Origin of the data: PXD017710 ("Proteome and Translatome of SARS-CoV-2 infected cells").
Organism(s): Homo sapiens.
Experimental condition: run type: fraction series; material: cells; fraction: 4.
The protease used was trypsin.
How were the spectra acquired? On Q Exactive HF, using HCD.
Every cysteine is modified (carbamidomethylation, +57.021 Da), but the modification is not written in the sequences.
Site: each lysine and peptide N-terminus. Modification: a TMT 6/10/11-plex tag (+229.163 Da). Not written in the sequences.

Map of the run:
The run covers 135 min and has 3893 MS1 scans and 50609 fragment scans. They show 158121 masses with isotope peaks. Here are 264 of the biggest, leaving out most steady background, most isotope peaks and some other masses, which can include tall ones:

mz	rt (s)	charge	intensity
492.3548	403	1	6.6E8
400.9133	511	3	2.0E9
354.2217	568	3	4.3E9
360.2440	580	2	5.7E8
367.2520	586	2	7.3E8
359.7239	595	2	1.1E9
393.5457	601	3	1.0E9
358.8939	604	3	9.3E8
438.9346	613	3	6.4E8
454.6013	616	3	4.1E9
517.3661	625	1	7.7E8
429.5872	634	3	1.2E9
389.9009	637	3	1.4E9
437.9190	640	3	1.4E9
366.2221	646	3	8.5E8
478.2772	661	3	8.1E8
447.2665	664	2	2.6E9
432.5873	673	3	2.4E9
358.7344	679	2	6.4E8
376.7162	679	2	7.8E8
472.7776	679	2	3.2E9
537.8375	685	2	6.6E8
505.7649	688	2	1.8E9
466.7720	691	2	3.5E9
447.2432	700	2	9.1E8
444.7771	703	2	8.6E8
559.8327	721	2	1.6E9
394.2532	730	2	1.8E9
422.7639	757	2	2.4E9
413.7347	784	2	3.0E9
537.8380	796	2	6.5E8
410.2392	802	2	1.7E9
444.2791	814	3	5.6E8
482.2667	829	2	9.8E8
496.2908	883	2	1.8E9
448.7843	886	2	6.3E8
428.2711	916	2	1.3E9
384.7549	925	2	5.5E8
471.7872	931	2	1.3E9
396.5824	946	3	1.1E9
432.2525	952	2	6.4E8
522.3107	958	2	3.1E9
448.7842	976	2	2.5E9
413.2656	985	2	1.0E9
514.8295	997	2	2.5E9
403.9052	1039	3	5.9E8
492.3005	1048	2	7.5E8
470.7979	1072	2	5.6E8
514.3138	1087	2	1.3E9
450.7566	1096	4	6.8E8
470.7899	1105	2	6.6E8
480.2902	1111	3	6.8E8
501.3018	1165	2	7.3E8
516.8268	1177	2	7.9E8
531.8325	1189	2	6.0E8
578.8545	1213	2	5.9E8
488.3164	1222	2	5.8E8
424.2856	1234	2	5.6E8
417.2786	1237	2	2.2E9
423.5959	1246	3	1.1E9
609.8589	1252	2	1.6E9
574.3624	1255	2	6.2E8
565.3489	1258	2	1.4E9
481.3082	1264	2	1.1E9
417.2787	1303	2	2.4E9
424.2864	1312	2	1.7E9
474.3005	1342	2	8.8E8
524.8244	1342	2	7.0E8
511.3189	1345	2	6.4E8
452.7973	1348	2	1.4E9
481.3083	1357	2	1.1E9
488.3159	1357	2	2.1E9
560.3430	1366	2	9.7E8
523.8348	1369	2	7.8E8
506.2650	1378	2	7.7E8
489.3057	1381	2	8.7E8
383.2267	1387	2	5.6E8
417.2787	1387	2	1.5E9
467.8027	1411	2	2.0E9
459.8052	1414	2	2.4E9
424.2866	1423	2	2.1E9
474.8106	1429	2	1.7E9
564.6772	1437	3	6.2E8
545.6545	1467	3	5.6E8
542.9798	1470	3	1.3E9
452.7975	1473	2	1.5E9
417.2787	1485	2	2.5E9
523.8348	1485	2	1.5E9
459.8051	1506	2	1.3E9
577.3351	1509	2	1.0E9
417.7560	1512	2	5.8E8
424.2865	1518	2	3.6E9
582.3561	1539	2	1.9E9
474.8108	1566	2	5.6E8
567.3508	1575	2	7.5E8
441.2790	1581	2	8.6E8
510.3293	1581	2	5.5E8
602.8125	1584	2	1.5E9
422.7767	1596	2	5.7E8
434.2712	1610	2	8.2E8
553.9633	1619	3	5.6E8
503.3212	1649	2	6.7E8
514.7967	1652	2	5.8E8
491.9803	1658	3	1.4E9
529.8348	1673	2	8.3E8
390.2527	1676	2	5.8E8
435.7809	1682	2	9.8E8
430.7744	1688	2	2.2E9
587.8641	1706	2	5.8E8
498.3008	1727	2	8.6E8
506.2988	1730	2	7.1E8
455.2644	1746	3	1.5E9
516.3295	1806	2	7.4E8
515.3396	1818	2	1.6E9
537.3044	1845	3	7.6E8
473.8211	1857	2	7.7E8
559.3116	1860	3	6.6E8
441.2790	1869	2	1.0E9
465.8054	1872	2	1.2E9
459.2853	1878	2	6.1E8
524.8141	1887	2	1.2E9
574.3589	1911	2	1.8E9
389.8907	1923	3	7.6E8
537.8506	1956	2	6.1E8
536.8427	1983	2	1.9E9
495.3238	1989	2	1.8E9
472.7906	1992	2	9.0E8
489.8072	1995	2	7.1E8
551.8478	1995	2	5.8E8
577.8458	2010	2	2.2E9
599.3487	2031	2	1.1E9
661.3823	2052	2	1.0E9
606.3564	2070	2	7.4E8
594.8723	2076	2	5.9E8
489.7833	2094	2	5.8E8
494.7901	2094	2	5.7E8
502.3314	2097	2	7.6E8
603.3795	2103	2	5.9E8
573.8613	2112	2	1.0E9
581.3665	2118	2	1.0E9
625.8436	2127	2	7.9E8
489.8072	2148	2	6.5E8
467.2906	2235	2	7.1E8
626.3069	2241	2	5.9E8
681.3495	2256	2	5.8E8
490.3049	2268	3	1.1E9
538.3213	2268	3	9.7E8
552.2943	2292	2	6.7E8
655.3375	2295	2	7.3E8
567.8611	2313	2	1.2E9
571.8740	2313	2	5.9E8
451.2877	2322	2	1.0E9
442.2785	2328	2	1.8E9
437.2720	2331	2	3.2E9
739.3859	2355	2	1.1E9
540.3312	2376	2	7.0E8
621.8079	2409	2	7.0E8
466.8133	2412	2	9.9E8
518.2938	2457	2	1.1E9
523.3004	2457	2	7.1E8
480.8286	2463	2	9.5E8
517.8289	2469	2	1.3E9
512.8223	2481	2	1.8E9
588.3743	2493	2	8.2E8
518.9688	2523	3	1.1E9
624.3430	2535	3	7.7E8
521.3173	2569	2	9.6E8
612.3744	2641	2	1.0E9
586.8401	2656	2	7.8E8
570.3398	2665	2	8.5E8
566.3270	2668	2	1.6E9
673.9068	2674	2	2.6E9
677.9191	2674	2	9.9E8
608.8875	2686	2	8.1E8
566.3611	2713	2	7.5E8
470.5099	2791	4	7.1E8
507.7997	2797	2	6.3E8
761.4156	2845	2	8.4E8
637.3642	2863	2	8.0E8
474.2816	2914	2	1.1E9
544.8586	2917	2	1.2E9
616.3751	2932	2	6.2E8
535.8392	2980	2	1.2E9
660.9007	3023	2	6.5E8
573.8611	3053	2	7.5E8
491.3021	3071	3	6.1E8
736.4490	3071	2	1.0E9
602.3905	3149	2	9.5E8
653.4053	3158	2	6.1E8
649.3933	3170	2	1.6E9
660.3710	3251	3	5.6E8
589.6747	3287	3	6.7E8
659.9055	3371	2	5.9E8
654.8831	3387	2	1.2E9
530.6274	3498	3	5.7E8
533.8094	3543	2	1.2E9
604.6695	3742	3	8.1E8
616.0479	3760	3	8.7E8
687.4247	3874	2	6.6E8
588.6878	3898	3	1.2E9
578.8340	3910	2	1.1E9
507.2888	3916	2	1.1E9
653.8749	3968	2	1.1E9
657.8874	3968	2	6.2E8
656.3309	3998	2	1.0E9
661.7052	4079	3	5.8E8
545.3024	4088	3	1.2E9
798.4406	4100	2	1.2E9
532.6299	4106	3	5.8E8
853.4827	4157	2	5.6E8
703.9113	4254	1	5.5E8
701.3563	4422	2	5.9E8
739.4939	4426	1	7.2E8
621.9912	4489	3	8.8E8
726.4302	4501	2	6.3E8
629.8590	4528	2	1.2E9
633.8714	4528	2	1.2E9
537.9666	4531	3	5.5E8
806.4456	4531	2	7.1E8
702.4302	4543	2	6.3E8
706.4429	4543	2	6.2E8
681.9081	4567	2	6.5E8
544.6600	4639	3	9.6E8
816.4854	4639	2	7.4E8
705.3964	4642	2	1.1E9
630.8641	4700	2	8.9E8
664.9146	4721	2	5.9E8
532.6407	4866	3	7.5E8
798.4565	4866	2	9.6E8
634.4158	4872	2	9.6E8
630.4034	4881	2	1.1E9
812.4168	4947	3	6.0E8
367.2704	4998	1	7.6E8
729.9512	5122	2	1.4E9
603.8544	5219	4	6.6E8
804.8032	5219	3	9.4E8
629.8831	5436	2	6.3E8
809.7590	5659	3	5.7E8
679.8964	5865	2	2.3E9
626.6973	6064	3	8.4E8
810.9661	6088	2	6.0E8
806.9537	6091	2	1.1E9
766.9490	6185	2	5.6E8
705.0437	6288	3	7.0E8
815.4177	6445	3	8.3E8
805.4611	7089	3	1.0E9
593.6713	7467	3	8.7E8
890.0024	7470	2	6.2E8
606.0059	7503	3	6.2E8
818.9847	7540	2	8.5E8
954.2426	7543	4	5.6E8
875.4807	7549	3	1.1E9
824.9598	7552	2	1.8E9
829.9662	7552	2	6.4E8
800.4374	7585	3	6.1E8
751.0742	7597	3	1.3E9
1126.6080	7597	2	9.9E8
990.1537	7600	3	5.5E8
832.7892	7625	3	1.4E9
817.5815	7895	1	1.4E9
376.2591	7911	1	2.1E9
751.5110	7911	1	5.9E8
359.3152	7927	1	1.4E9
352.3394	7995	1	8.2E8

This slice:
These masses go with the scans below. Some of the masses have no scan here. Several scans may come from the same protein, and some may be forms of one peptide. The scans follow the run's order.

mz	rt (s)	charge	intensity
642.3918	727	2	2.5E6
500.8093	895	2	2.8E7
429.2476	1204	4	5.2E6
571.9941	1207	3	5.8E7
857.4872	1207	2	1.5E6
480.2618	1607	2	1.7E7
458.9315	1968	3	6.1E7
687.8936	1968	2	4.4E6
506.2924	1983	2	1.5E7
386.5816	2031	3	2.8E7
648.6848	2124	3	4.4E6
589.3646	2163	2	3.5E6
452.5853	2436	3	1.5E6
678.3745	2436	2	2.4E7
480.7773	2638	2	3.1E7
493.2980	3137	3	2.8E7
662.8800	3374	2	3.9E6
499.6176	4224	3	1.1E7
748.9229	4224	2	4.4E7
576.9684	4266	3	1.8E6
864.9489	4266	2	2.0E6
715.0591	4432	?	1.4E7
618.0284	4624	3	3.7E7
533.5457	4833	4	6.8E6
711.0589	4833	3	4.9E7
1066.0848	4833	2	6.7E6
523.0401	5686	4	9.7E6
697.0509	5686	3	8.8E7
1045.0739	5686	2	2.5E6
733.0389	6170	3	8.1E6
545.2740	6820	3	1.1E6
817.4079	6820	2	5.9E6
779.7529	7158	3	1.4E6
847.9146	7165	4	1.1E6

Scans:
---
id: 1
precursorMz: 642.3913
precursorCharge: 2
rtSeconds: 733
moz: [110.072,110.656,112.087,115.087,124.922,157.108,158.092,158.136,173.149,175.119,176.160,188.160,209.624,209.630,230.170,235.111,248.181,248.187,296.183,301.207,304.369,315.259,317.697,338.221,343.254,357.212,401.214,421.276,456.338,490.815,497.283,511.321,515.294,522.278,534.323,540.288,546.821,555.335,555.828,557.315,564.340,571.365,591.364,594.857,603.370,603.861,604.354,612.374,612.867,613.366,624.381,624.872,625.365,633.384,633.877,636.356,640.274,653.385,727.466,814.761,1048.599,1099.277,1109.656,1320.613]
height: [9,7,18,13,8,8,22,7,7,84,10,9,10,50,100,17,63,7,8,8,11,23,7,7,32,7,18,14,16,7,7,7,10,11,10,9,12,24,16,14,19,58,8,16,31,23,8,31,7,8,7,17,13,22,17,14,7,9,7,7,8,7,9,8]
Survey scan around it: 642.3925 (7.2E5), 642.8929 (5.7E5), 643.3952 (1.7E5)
Explained peaks: 175.119: y1 +R; 401.214: y3 +PE; 557.315: y4 +R; 357.212: y5 2+ +R; 343.254: b1 +I; 456.338: b2 +I; 571.365: b3 +D; 727.466: b4 +R; 490.815: b6 2+ +RP; 1109.656: b7 +E; 555.335: b7 2+; 157.108: y1-H2O; 158.092: y1-NH3; 540.288: y4-NH3; 546.821: b7-NH3 2+; 315.259: a1; 633.384: prec-H2O 2+; 633.877: prec-NH3 2+; 112.087: imm. R-NH3; 230.170: tag ion
Interpretation: IIDRRPER, confident

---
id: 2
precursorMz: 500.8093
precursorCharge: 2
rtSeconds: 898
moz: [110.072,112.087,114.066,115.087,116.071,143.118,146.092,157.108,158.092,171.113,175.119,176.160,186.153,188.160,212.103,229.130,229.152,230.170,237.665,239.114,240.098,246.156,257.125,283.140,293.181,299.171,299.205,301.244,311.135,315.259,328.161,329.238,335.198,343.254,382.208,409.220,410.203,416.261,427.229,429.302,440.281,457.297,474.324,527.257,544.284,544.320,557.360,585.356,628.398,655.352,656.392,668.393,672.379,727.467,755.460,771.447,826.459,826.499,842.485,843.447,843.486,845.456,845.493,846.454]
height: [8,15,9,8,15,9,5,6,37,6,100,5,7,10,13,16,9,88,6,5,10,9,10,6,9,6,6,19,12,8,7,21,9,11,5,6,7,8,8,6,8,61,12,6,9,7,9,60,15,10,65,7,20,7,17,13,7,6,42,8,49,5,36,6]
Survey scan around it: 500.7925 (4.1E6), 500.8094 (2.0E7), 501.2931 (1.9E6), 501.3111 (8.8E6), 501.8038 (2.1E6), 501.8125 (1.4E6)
Explained peaks: 175.119: y1 +R; 246.156: y2 +A; 416.261: y4 +AV; 544.320: y5 +Q; 672.379: y6 +Q; 329.238: b1 +V; 457.297: b2 +Q; 585.356: b3 +Q; 656.392: b4 +A; 755.460: b5 +V; 826.499: b6 +A; 157.108: y1-H2O; 158.092: y1-NH3; 229.130: y2-NH3; 655.352: y6-NH3; 301.244: a1; 429.302: a2; 557.360: a3; 628.398: a4; 727.467: a5; 143.118: int. AV-CO; 171.113: int. AV; 257.125: int. QQ; 299.171: int. QAV; 328.161: int. QQA; 427.229: int. QQAV; 112.087: imm. R-NH3; 230.170: tag ion
Interpretation: VQQAVAR, confident

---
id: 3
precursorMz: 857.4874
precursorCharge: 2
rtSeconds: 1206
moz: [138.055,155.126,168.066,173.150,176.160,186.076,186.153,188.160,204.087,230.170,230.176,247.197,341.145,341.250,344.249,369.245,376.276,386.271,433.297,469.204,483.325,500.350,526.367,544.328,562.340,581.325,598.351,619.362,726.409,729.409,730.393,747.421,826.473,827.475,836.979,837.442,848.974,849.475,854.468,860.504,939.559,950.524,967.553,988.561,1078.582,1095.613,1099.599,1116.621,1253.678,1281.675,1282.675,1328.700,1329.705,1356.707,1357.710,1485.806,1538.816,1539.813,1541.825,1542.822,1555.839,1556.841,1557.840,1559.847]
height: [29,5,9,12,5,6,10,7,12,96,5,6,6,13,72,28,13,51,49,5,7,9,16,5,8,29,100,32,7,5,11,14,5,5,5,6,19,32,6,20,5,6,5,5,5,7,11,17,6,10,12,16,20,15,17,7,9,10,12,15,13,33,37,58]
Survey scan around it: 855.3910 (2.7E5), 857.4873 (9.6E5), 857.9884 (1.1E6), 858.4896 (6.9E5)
Explained peaks: 376.276: y1 +K; 433.297: y2 +G; 562.340: y3 +E; 619.362: y4 +G; 747.421: y5 +Q; 860.504: y6 +L; 988.561: y7 +Q; 1116.621: y8 +Q; 1328.700: y10 +PD; 386.271: b1 +R; 483.325: b2 +P; 598.351: b3 +D; 726.409: b4 +Q; 854.468: b5 +Q; 967.553: b6 +L; 1095.613: b7 +Q; 1281.675: b9 +GE; 544.328: y3-H2O; 729.409: y5-H2O; 730.393: y5-NH3; 1099.599: y8-NH3; 581.325: b3-NH3; 837.442: b5-NH3; 950.524: b6-NH3; 1078.582: b7-NH3; 826.473: a5; 939.559: a6; 1253.678: a9; 848.974: prec-NH3 2+; 341.145: int. PDQ; 469.204: int. PDQQ; 230.170: tag ion; 849.475: prec-NH3 2+ isotope; 1282.675: b9 isotope; 1329.705: y10 isotope
Interpretation: RPDQQLQGEGK, confident

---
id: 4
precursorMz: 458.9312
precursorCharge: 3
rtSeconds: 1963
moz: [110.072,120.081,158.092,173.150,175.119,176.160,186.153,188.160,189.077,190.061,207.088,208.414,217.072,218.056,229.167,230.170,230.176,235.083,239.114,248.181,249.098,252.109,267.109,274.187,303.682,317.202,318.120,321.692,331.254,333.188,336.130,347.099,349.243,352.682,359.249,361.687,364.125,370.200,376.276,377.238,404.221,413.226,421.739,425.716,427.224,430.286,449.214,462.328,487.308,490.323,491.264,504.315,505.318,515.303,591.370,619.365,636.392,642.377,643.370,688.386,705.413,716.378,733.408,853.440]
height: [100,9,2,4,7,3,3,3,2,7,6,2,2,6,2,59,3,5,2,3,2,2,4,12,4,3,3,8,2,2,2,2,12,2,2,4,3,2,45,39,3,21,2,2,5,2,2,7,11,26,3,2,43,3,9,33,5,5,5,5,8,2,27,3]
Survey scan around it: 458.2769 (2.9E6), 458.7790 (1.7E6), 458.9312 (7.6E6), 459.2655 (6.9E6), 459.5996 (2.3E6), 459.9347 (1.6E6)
Explained peaks: 376.276: y1 +K; 505.318: y2 +E; 642.377: y3 +H; 321.692: y3 2+; 377.238: b1 +F; 490.323: b2 +L; 619.365: b3 +E; 733.408: b4 +N; 359.249: y1-NH3; 487.308: y2-H2O; 370.200: y4-NH3 2+; 491.264: y6-NH3 2+; 716.378: b4-NH3; 853.440: b5-NH3; 427.224: b5-NH3 2+; 349.243: a1; 462.328: a2; 591.370: a3; 705.413: a4; 239.114: int. HE-CO; 249.098: int. HE-H2O; 252.109: int. NH; 267.109: int. HE; 110.072: imm. H; 120.081: imm. F; 230.170: tag ion
Interpretation: FLENHEK, confident

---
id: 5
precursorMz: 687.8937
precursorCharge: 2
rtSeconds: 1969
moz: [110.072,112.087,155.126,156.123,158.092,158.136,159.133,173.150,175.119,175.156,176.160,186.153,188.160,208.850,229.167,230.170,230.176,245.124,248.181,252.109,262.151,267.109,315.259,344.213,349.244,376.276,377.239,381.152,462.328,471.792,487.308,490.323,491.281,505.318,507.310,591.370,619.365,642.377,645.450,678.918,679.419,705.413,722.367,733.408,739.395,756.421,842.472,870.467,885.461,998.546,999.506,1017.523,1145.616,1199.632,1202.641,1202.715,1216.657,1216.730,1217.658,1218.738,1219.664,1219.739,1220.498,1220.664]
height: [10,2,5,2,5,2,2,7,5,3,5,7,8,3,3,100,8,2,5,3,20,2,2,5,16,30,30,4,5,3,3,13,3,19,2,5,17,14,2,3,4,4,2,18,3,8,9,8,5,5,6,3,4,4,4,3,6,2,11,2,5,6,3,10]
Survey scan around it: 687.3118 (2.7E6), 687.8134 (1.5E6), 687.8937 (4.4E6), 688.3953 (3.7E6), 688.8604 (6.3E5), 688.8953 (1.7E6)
The same neutral mass as scan 4, at another charge and at about the same time. Shared peaks include that scan's b1, b2, b3, b4, y1, y2 and y3.
Explained peaks: 376.276: y1 +K; 505.318: y2 +E; 642.377: y3 +H; 756.421: y4 +N; 885.461: y5 +E; 998.546: y6 +L; 377.239: b1 +F; 490.323: b2 +L; 619.365: b3 +E; 733.408: b4 +N; 870.467: b5 +H; 999.506: b6 +E; 487.308: y2-H2O; 739.395: y4-NH3; 349.244: a1; 462.328: a2; 591.370: a3; 705.413: a4; 842.472: a5; 252.109: int. NH; 267.109: int. HE; 381.152: int. ENH; 110.072: imm. H; 230.170: tag ion
Interpretation: FLENHEK, confident

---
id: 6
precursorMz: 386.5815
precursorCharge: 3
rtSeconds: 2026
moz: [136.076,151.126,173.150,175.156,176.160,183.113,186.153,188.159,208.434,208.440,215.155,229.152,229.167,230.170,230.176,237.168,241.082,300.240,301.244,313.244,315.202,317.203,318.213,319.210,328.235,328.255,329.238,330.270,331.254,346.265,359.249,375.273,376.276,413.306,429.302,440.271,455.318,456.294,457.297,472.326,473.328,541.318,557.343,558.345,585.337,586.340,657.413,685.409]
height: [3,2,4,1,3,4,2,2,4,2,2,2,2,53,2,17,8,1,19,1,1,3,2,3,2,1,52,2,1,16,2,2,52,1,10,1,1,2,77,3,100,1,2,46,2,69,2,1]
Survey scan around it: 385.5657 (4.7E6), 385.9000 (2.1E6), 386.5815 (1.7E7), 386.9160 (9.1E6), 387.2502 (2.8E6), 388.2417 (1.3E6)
Explained peaks: 376.276: y1 +K; 473.328: y2 +P; 237.168: y2 2+; 457.297: b3 +IGG; 685.409: b5 +DL; 359.249: y1-NH3; 455.318: y2-H2O; 429.302: a3; 657.413: a5; 230.170: tag ion
Interpretation: IGGDLPK, leaning; alternatively SAPSIPK, doubtful

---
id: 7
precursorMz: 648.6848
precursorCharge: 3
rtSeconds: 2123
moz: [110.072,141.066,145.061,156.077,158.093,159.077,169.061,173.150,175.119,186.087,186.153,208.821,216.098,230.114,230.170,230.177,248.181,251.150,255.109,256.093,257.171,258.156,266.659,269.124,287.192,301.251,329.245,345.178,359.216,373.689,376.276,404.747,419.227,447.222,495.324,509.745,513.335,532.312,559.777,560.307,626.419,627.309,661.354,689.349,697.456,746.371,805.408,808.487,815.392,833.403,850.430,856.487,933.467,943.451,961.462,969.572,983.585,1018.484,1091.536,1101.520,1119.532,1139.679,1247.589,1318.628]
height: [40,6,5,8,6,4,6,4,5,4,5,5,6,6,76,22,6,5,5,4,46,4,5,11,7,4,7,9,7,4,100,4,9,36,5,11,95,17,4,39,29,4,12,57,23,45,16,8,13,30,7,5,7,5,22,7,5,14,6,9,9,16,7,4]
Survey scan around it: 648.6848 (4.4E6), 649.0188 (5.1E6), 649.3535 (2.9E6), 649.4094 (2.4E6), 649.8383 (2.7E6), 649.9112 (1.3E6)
Explained peaks: 376.276: y1 +K; 513.335: y2 +H; 257.171: y2 2+; 626.419: y3 +L; 697.456: y4 +A; 983.585: y7 +GTQ; 287.192: b1 +G; 447.222: b2 +C; 560.307: b3 +L; 689.349: b4 +E; 746.371: b5 +G; 833.403: b6 +S; 961.462: b7 +Q; 1018.484: b8 +G; 1119.532: b9 +T; 1247.589: b10 +Q; 1318.628: b11 +A; 495.324: y2-H2O; 808.487: y5-NH3; 404.747: y5-NH3 2+; 815.392: b6-H2O; 943.451: b7-H2O; 1101.520: b9-H2O; 419.227: a2; 532.312: a3; 661.354: a4; 805.408: a6; 933.467: a7; 1091.536: a9; 141.066: int. GT-H2O; 145.061: int. GS; 158.093: int. QG-CO; 159.077: int. GT; 186.087: int. QG; 216.098: int. SQ; 230.114: int. TQ; 251.150: int. LH; 110.072: imm. H; 230.170: tag ion
Interpretation: GCLEGSQGTQALHK, confident

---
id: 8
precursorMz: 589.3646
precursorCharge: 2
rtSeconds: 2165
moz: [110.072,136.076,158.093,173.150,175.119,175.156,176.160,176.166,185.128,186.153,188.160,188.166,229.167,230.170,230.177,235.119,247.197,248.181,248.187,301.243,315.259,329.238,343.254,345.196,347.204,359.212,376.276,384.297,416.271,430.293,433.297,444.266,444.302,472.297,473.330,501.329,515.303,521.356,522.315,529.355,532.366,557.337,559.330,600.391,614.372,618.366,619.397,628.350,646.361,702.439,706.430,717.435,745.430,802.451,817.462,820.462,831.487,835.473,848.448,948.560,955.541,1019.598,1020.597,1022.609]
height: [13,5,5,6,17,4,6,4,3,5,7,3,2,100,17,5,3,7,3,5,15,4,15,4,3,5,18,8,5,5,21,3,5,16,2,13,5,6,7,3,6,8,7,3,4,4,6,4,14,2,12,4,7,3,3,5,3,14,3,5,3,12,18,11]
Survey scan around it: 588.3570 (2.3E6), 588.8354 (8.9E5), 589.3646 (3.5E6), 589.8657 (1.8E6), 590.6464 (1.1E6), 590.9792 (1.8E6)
Explained peaks: 376.276: y1 +K; 433.297: y2 +G; 532.366: y3 +V; 619.397: y4 +S; 706.430: y5 +S; 835.473: y6 +E; 343.254: b1 +I; 472.297: b2 +E; 559.330: b3 +S; 646.361: b4 +S; 745.430: b5 +V; 802.451: b6 +G; 416.271: y2-NH3; 817.462: y6-H2O; 628.350: b4-H2O; 315.259: a1; 444.302: a2; 618.366: a4; 717.435: a5; 230.170: tag ion
Interpretation: IESSVGK, confident

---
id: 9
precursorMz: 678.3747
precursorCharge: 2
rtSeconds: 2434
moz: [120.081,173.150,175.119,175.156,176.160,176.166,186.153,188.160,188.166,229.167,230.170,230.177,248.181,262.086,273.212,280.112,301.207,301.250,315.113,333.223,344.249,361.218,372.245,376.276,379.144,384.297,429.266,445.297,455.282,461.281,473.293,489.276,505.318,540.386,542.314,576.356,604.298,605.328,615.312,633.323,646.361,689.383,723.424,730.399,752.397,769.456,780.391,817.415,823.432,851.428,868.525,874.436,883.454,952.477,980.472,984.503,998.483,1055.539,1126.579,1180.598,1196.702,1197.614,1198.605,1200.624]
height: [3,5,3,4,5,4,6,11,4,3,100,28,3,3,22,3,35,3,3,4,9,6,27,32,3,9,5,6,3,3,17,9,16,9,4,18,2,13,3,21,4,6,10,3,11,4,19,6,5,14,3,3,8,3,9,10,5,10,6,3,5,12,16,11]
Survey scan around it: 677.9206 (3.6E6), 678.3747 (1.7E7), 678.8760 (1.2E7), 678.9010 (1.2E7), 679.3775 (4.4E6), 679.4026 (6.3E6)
Explained peaks: 376.276: y1 +K; 505.318: y2 +E; 576.356: y3 +A; 723.424: y4 +F; 883.454: y5 +C; 984.503: y6 +T; 1055.539: y7 +A; 301.207: b1 +A; 372.245: b2 +A; 473.293: b3 +T; 633.323: b4 +C; 780.391: b5 +F; 851.428: b6 +A; 980.472: b7 +E; 455.282: b3-H2O; 615.312: b4-H2O; 273.212: a1; 344.249: a2; 445.297: a3; 605.328: a4; 752.397: a5; 823.432: a6; 952.477: a7; 262.086: int. TC; 379.144: int. CFA; 120.081: imm. F; 230.170: tag ion
Interpretation: AATCFAEK, confident

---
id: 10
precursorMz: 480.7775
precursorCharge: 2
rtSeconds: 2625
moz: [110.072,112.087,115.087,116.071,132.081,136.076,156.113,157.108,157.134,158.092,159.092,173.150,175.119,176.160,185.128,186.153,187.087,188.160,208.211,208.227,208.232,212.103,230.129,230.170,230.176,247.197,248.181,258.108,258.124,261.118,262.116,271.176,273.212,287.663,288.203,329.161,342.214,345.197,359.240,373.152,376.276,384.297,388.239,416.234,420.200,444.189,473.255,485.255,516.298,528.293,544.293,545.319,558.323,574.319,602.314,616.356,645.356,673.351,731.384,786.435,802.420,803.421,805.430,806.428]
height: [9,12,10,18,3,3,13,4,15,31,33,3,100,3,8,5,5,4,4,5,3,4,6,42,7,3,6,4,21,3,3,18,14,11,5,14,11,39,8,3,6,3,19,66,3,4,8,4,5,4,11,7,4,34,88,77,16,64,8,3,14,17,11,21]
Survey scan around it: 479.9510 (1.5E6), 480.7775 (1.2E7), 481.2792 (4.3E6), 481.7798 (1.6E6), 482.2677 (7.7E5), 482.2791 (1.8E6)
Explained peaks: -
Interpretation: no peptide assigned

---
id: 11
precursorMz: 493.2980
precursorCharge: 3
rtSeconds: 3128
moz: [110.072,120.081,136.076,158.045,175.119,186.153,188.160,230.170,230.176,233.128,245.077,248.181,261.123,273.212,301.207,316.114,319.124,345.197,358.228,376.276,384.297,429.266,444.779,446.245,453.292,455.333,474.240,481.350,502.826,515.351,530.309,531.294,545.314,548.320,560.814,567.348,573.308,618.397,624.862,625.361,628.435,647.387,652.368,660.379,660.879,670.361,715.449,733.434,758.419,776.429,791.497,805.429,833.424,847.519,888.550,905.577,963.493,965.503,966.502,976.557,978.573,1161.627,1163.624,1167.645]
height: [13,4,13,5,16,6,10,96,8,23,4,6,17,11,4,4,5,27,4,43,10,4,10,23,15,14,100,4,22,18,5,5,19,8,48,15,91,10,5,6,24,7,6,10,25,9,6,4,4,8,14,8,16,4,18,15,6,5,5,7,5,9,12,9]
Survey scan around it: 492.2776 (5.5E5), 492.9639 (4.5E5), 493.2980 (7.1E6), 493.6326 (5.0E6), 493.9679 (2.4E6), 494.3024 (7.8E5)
Explained peaks: 376.276: y1 +K; 905.577: y5; 453.292: y5 2+; 502.826: y6 2+ +V; 567.348: y7 2+ +E; 345.197: b1 +D; 474.240: b2 +E; 573.308: b3 +V; 670.361: b4 +P; 833.424: b5 +Y; 515.351: y2-NH3; 628.435: y3-NH3; 791.497: y4-NH3; 888.550: y5-NH3; 444.779: y5-NH3 2+; 446.245: a2; 545.314: a3; 805.429: a5; 233.128: int. PY-CO; 261.123: int. PY; 530.309: int. PYLR; 136.076: imm. Y; 230.170: tag ion
Interpretation: DEVPYLRK, confident

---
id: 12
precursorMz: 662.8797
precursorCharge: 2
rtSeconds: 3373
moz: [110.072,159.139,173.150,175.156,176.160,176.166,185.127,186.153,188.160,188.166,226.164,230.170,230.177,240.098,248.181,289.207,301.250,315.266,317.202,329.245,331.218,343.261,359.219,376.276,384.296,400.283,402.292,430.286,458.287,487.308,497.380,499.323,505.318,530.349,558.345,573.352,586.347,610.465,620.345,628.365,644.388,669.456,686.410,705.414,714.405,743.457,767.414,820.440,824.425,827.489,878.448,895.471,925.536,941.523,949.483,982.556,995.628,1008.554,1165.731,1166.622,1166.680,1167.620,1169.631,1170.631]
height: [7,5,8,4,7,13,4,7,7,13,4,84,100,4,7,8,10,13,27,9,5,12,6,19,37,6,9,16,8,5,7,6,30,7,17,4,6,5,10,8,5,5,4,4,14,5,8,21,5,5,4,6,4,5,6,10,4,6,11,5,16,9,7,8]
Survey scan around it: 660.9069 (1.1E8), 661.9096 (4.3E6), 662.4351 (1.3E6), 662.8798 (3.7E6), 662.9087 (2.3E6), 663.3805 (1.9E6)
Explained peaks: 376.276: y1 +K; 505.318: y2 +E; 620.345: y3 +D; 767.414: y4 +F; 895.471: y5 +Q; 1008.554: y6 +L; 317.202: b1 +S; 430.286: b2 +L; 558.345: b3 +Q; 705.414: b4 +F; 820.440: b5 +D; 949.483: b6 +E; 487.308: y2-H2O; 878.448: y5-NH3; 289.207: a1; 402.292: a2; 530.349: a3; 230.170: tag ion
Interpretation: SLQFDEK, confident

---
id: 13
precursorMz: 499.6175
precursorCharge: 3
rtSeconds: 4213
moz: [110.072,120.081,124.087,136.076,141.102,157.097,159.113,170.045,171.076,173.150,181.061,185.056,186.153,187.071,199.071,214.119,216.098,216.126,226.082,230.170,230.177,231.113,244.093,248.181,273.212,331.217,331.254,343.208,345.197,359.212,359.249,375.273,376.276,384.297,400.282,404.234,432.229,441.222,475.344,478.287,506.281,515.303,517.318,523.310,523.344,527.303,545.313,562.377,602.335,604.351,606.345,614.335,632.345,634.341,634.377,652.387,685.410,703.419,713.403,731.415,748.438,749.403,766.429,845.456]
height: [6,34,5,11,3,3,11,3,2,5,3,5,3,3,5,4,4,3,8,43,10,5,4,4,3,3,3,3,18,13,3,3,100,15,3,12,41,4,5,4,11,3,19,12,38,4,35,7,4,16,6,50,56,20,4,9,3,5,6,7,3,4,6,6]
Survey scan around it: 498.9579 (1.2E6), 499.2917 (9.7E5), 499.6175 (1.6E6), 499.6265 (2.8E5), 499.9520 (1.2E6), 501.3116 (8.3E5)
Explained peaks: 376.276: y1 +K; 523.344: y2 +F; 652.387: y3 +E; 766.429: y4 +N; 345.197: b1 +D; 432.229: b2 +S; 545.313: b3 +L; 632.345: b4 +S; 731.415: b5 +V; 845.456: b6 +N; 359.249: y1-NH3; 634.377: y3-H2O; 749.403: y4-NH3; 527.303: b3-H2O; 614.335: b4-H2O; 713.403: b5-H2O; 404.234: a2; 517.318: a3; 604.351: a4; 703.419: a5; 214.119: int. VN; 216.098: int. NE-CO; 226.082: int. NE-H2O; 244.093: int. NE; 120.081: imm. F; 230.170: tag ion
Interpretation: DSLSVNEFK, confident

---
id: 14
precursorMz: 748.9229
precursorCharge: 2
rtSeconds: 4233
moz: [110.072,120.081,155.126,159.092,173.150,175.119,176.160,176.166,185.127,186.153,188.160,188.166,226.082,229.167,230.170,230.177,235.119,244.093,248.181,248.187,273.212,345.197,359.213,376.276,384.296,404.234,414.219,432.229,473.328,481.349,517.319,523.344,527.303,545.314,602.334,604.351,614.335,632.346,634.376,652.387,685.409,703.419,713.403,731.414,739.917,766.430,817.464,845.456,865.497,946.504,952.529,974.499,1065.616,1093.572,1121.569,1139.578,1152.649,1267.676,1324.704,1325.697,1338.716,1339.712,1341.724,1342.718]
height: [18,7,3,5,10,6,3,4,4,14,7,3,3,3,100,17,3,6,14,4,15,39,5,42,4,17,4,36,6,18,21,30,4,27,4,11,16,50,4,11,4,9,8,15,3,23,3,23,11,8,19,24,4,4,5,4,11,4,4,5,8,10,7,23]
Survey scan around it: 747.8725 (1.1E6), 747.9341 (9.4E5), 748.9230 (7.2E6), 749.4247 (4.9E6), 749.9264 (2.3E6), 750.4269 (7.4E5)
Same neutral mass as scan 13, at another charge and at about the same time. The peaks in common include scan 13's b3, b4, b5, b6, y1, y2, y3 and y4.
Explained peaks: 376.276: y1 +K; 523.344: y2 +F; 652.387: y3 +E; 766.430: y4 +N; 865.497: y5 +V; 952.529: y6 +S; 1065.616: y7 +L; 1152.649: y8 +S; 345.197: b1 +D; 432.229: b2 +S; 545.314: b3 +L; 632.346: b4 +S; 731.414: b5 +V; 845.456: b6 +N; 974.499: b7 +E; 1121.569: b8 +F; 634.376: y3-H2O; 414.219: b2-H2O; 527.303: b3-H2O; 614.335: b4-H2O; 713.403: b5-H2O; 404.234: a2; 517.319: a3; 604.351: a4; 703.419: a5; 817.464: a6; 946.504: a7; 1093.572: a8; 739.917: prec-H2O 2+; 226.082: int. NE-H2O; 244.093: int. NE; 120.081: imm. F; 230.170: tag ion
Interpretation: DSLSVNEFK, confident

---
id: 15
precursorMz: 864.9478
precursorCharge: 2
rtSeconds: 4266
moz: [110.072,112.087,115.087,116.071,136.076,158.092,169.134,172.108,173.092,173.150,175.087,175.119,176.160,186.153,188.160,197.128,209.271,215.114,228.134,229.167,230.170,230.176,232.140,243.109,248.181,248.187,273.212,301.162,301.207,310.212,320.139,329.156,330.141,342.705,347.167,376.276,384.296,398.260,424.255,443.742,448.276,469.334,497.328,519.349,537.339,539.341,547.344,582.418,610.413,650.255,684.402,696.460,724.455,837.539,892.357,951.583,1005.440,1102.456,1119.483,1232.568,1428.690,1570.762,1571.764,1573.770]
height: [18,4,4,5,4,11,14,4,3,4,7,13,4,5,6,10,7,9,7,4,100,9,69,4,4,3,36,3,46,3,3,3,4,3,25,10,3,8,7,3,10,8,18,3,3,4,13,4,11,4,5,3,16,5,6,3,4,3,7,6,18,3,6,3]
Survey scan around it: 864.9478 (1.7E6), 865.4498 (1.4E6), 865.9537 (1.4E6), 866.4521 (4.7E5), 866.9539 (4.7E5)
Explained peaks: 175.119: y1 +R; 232.140: y2 +G; 347.167: y3 +N[+0.9840]; 650.255: y6 +GMD; 892.357: y8 +NQ; 1005.440: y9 +L; 1119.483: y10 +N; 1232.568: y11 +L; 1428.690: y13 +PV; 301.207: b1 +A; 398.260: b2 +P; 497.328: b3 +V; 610.413: b4 +L; 724.455: b5 +N; 837.539: b6 +L; 951.583: b7 +N; 158.092: y1-NH3; 215.114: y2-NH3; 329.156: y3-H2O; 330.141: y3-NH3; 1102.456: y10-NH3; 273.212: a1; 469.334: a3; 582.418: a4; 696.460: a5; 169.134: int. PV-CO; 197.128: int. PV; 228.134: int. LN; 243.109: int. NQ; 310.212: int. PVL; 424.255: int. PVLN; 537.339: int. PVLNL; 112.087: imm. R-NH3; 230.170: tag ion
Interpretation: APVLNLNQGMDN[+0.9840]GR, confident

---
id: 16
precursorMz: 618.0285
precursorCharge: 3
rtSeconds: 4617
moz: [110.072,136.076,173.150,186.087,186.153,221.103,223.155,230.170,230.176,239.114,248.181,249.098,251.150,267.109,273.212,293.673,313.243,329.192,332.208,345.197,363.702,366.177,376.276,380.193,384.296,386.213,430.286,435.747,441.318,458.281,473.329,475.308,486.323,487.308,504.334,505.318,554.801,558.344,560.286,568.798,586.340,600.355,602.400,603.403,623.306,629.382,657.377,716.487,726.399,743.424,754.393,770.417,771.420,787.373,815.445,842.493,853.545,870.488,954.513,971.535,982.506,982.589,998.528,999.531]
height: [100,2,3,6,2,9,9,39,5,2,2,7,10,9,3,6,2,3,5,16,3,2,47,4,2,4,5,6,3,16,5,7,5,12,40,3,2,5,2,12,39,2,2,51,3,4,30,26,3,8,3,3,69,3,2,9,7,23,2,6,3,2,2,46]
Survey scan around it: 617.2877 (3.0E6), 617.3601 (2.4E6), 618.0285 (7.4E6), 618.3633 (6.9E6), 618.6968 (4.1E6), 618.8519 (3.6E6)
Explained peaks: 376.276: y1 +K; 504.334: y2 +Q; 603.403: y3 +V; 716.487: y4 +L; 853.545: y5 +H; 982.589: y6 +E; 345.197: b1 +D; 458.281: b2 +L; 586.340: b3 +Q; 657.377: b4 +A; 771.420: b5 +N; 870.488: b6 +V; 999.531: b7 +E; 568.798: b8 2+ +H; 486.323: y2-H2O; 487.308: y2-NH3; 754.393: b5-NH3; 982.506: b7-NH3; 560.286: b8-NH3 2+; 430.286: a2; 558.344: a3; 629.382: a4; 743.424: a5; 842.493: a6; 971.535: a7; 186.087: int. AN; 223.155: int. HL-CO; 239.114: int. EH-CO; 249.098: int. EH-H2O; 251.150: int. HL; 267.109: int. EH; 366.177: int. VEH; 380.193: int. EHL; 110.072: imm. H; 230.170: tag ion
Interpretation: DLQANVEHLVQK, confident

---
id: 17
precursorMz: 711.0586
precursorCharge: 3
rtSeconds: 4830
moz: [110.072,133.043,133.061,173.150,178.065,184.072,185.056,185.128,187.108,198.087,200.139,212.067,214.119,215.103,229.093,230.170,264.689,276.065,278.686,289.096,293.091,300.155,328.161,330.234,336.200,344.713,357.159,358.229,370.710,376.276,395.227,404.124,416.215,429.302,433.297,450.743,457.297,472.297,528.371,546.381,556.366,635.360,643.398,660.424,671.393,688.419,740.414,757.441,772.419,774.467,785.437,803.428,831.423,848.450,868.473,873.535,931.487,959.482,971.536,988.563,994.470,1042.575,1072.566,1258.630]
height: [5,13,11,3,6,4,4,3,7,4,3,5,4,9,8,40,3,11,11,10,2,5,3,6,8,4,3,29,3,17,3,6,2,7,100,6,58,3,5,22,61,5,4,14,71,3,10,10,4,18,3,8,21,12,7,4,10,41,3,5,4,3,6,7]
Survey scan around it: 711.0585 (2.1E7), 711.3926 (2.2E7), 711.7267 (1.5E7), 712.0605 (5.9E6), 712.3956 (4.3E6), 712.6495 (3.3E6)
Explained peaks: 376.276: y1 +K; 433.297: y2 +G; 546.381: y3 +I; 660.424: y4 +N; 774.467: y5 +N; 873.535: y6 +V; 988.563: y7 +D; 358.229: b1 +Q; 457.297: b2 +V; 556.366: b3 +V; 671.393: b4 +D; 831.423: b5 +C; 959.482: b6 +Q; 1072.566: b7 +L; 1258.630: b9 +AD; 643.398: y4-NH3; 757.441: y5-NH3; 971.536: y7-NH3; 1042.575: y8-NH3; 330.234: a1; 429.302: a2; 528.371: a3; 803.428: a5; 931.487: a6; 185.128: int. LA; 187.108: int. VD-CO; 214.119: int. VN; 215.103: int. VD; 229.093: int. NN; 276.065: int. DC; 289.096: int. CQ; 300.155: int. LAD; 328.161: int. VNN; 404.124: int. DCQ; 133.043: imm. C(cam); 230.170: tag ion
Interpretation: QVVDCQLADVNNIGK, confident

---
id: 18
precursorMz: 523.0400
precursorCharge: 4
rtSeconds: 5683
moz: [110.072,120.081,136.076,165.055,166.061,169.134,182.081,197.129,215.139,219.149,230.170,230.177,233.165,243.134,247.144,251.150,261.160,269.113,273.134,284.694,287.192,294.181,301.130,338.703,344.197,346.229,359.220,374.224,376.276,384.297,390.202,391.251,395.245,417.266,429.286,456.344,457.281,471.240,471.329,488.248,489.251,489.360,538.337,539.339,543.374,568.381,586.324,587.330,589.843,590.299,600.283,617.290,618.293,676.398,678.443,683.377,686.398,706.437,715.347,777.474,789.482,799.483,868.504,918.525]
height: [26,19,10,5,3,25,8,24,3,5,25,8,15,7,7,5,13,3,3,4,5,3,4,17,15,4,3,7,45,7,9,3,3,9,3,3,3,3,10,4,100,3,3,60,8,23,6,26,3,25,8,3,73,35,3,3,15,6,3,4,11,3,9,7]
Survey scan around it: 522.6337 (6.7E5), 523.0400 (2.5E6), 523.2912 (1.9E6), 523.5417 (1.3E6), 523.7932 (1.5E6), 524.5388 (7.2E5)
Explained peaks: 376.276: y1 +K; 539.339: y2 +Y; 676.398: y3 +H; 338.703: y3 2+; 789.482: y4 +I; 395.245: y4 2+; 918.525: y5 +E; 589.843: y7 2+ +FL; 287.192: b1 +G; 374.224: b2 +S; 489.251: b3 +D; 618.293: b4 +E; 715.347: b5 +P; 471.240: b3-H2O; 600.283: b4-H2O; 346.229: a2; 590.299: a4; 169.134: int. PV-CO; 197.129: int. PV; 215.139: int. LE-CO; 219.149: int. VF-CO; 233.165: int. FL-CO; 243.134: int. LE; 247.144: int. VF; 251.150: int. IH; 261.160: int. FL; 273.134: int. HY-CO; 294.181: int. PPV; 301.130: int. HY; 344.197: int. PVF; 390.202: int. FLE; 457.281: int. PVFL; 586.324: int. PVFLE; 683.377: int. PPVFLE; 110.072: imm. H; 120.081: imm. F; 136.076: imm. Y; 230.170: tag ion
Interpretation: GSDEPPVFLEIHYK, confident

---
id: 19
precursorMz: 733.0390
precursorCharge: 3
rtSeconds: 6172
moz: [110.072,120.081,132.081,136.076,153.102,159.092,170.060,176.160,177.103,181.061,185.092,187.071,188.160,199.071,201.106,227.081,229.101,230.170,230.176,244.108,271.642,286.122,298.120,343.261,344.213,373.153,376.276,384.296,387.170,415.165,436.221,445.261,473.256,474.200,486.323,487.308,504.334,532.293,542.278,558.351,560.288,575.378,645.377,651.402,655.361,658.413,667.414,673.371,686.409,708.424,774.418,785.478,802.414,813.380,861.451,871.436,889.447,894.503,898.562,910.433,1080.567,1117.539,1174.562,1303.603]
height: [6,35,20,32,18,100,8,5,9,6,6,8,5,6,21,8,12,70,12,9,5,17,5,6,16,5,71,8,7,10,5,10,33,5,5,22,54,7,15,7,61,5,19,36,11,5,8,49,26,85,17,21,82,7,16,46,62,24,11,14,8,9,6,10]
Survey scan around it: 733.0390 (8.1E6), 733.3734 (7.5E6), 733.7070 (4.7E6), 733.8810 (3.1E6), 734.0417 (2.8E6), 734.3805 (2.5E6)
Explained peaks: 376.276: y1 +K; 504.334: y2 +Q; 651.402: y3 +F; 708.424: y4 +G; 894.503: y5 +W; 1080.567: y7 +GE; 344.213: b1 +N; 473.256: b2 +E; 560.288: b3 +S; 673.371: b4 +L; 802.414: b5 +E; 889.447: b6 +S; 1117.539: b8 +PM; 1174.562: b9 +G; 1303.603: b10 +E; 486.323: y2-H2O; 487.308: y2-NH3; 542.278: b3-H2O; 655.361: b4-H2O; 871.436: b6-H2O; 445.261: a2; 532.293: a3; 645.377: a4; 774.418: a5; 861.451: a6; 185.092: int. SP; 187.071: int. GE; 201.106: int. PM-CO; 229.101: int. PM; 244.108: int. WG; 286.122: int. PMG; 373.153: int. GEW; 415.165: int. PMGE; 120.081: imm. F; 159.092: imm. W; 230.170: tag ion
Interpretation: NESLESPMGEWGFQK, confident

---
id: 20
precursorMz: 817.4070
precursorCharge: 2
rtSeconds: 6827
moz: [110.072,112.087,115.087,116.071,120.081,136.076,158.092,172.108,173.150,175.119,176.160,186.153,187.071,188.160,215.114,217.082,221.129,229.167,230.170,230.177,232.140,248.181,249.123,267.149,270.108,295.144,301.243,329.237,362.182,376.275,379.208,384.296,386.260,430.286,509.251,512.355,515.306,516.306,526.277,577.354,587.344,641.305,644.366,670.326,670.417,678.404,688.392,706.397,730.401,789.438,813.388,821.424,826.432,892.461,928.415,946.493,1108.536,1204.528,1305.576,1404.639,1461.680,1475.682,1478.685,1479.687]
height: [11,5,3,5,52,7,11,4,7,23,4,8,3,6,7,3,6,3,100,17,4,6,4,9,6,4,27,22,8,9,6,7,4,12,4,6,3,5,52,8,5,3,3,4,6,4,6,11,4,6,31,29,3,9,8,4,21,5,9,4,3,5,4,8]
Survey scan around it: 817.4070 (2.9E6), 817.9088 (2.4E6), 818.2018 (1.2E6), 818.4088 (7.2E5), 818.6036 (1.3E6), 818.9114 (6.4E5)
Explained peaks: 175.119: y1 +R; 232.140: y2 +G; 379.208: y3 +F; 526.277: y4 +F; 641.305: y5 +D; 813.388: y7 +AT; 928.415: y8 +D; 1204.528: y10 +FE; 1305.576: y11 +T; 329.237: b1 +V; 430.286: b2 +T; 577.354: b3 +F; 706.397: b4 +E; 821.424: b5 +D; 892.461: b6 +A; 1108.536: b8 +TD; 158.092: y1-NH3; 215.114: y2-NH3; 362.182: y3-NH3; 509.251: y4-NH3; 688.392: b4-H2O; 301.243: a1; 678.404: a4; 187.071: int. DA; 217.082: int. TD; 221.129: int. TF-CO; 249.123: int. TF; 267.149: int. FF-CO; 295.144: int. FF; 112.087: imm. R-NH3; 120.081: imm. F; 230.170: tag ion
Interpretation: VTFEDATDFFGR, confident

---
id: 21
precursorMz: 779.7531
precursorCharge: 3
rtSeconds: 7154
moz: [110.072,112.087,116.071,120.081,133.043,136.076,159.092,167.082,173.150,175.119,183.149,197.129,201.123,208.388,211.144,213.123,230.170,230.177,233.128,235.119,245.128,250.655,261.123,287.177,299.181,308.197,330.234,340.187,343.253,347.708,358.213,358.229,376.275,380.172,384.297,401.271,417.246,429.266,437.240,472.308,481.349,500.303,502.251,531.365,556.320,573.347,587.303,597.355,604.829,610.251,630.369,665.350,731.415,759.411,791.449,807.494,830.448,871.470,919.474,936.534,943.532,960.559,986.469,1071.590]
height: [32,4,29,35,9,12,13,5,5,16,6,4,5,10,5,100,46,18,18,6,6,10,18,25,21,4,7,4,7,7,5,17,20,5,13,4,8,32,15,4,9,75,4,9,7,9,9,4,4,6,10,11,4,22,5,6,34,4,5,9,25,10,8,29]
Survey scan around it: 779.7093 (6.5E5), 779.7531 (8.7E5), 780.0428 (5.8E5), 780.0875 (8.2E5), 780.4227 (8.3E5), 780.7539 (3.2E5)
Explained peaks: 175.119: y1 +R; 573.347: y4 +IRE; 287.177: y4 2+; 502.251: y7 2+ +WED; 587.303: y9 2+ +AV; 919.474: y15 2+; 358.229: b1 +Q; 429.266: b2 +A; 500.303: b3 +A; 597.355: b4 +P; 807.494: b6 +PI; 936.534: b7 +E; 556.320: y4-NH3; 986.469: y7-NH3; 330.234: a1; 401.271: a2; 472.308: a3; 308.197: int. PPI; 340.187: int. PIE; 437.240: int. PPIE; 665.350: int. PPIELD; 112.087: imm. R-NH3; 159.092: imm. W; 230.170: tag ion
Interpretation: QAAPPIELDAVWEDIRER, confident
Likely also present: ISAEEALQHPYFSDFCPP [z=3] - 116.071: y1; 213.123: y2; 630.369: b4; 759.411: b5; 830.448: b6; 943.532: b7; 1071.590: b8

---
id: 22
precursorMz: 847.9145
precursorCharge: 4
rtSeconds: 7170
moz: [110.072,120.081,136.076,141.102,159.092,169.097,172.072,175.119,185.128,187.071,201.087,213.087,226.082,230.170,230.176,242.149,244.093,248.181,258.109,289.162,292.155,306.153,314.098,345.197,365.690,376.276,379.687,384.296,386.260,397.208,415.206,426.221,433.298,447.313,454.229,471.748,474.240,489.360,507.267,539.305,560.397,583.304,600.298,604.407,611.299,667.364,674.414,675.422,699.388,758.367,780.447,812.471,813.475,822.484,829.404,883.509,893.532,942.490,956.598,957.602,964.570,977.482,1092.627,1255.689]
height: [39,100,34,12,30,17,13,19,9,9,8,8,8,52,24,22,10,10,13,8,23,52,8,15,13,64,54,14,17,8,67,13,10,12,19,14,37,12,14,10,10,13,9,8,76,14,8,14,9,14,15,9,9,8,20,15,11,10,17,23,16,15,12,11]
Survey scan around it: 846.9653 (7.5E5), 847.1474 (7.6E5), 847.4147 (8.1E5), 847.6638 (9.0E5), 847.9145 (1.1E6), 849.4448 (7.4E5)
Explained peaks: 175.119: y1 +R; 289.162: y2 +N; 426.221: y3 +H; 539.305: y4 +L; 667.364: y5 +Q; 780.447: y6 +L; 893.532: y7 +L; 964.570: y8 +A; 1092.627: y9 +Q; 1255.689: y10 +Y; 345.197: b1 +D; 474.240: b2 +E; 611.299: b3 +H; 306.153: b3 2+; 758.367: b4 +F; 379.687: b4 2+; 829.404: b5 +A; 415.206: b5 2+; 942.490: b6 +I; 471.748: b6 2+; 507.267: b7 2+ +A; 600.298: b9 2+ +AD; 977.482: y16-H2O 2+; 583.304: a3; 185.128: int. AI; 187.071: int. AD; 201.087: int. EA; 242.149: int. LQ; 244.093: int. QD; 258.109: int. EQ; 110.072: imm. H; 120.081: imm. F; 136.076: imm. Y; 159.092: imm. W; 230.170: tag ion
Interpretation: DEHFAIAADSEAEQDSWYQALLQLHNR as its M+2 isotope, confident

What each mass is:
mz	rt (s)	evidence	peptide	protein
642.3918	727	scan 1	IIDRRPER	SERBP1
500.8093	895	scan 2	VQQAVAR	PLPBP
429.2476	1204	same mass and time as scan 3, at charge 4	RPDQQLQGEGK	SERBP1
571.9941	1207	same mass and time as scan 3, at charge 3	RPDQQLQGEGK	SERBP1
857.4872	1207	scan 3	RPDQQLQGEGK	SERBP1
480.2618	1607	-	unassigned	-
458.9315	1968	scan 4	FLENHEK	PRPF40A
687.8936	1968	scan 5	FLENHEK	PRPF40A
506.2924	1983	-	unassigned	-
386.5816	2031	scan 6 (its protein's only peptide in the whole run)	IGGDLPK (uncertain)	CHL1, if the peptide is right (rests on one peptide)
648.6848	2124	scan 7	GCLEGSQGTQALHK	NR2C2AP
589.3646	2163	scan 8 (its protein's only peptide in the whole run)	IESSVGK	IPMK (rests on one peptide)
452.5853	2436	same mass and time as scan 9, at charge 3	AATCFAEK	STBD1
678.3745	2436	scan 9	AATCFAEK	STBD1
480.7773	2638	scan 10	unassigned	-
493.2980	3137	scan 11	DEVPYLRK	LAP3
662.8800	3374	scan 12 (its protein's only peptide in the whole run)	SLQFDEK	RPAIN (rests on one peptide)
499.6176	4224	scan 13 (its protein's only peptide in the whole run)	DSLSVNEFK	S100A13 (rests on one peptide)
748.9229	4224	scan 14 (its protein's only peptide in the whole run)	DSLSVNEFK	S100A13 (rests on one peptide)
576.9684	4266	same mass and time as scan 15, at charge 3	APVLNLNQGMDN[+0.9840]GR	STBD1
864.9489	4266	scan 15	APVLNLNQGMDN[+0.9840]GR	STBD1
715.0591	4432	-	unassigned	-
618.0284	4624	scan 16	DLQANVEHLVQK	PFKM
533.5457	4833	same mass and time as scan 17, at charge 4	QVVDCQLADVNNIGK	LAP3
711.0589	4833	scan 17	QVVDCQLADVNNIGK	LAP3
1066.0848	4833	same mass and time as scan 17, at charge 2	QVVDCQLADVNNIGK	LAP3
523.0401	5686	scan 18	GSDEPPVFLEIHYK	LAP3
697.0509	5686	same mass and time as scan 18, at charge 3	GSDEPPVFLEIHYK	LAP3
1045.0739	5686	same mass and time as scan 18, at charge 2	GSDEPPVFLEIHYK	LAP3
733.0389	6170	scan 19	NESLESPMGEWGFQK	STBD1
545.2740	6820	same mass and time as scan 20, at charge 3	VTFEDATDFFGR	NR2C2AP
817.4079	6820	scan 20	VTFEDATDFFGR	NR2C2AP
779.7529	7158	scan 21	QAAPPIELDAVWEDIRER	PRPF40A
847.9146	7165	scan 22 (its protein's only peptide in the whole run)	DEHFAIAADSEAEQDSWYQALLQLHNR as its M+2 isotope	IRS1 (rests on one peptide)

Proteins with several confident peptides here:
- Scans 1 and 3: 2 peptides of SERPINE1 mRNA-binding protein 1 (SERBP1, Q8NC51). These scans cover residues 112-130 of its 408 residues.
- Scans 4, 5 and 21: 2 peptides of Pre-mRNA-processing factor 40 homolog A (PRPF40A, O75400). These scans cover residues 470-476 and 756-773 of its 957 residues.
- Scans 7 and 20: 2 peptides of Nuclear receptor 2C2-associated protein (NR2C2AP, Q86WQ0). These scans cover residues 75-88 and 115-126 of its 139 residues.
- Scans 9, 15 and 19: 3 peptides of Starch-binding domain-containing protein 1 (STBD1, O95210). These scans cover residues 143-157, 165-172 and 223-236 of its 358 residues.
- Scans 11, 17 and 18: 3 peptides of Cytosol aminopeptidase (LAP3, P28838). These scans cover residues 254-267, 441-455 and 490-497 of its 519 residues.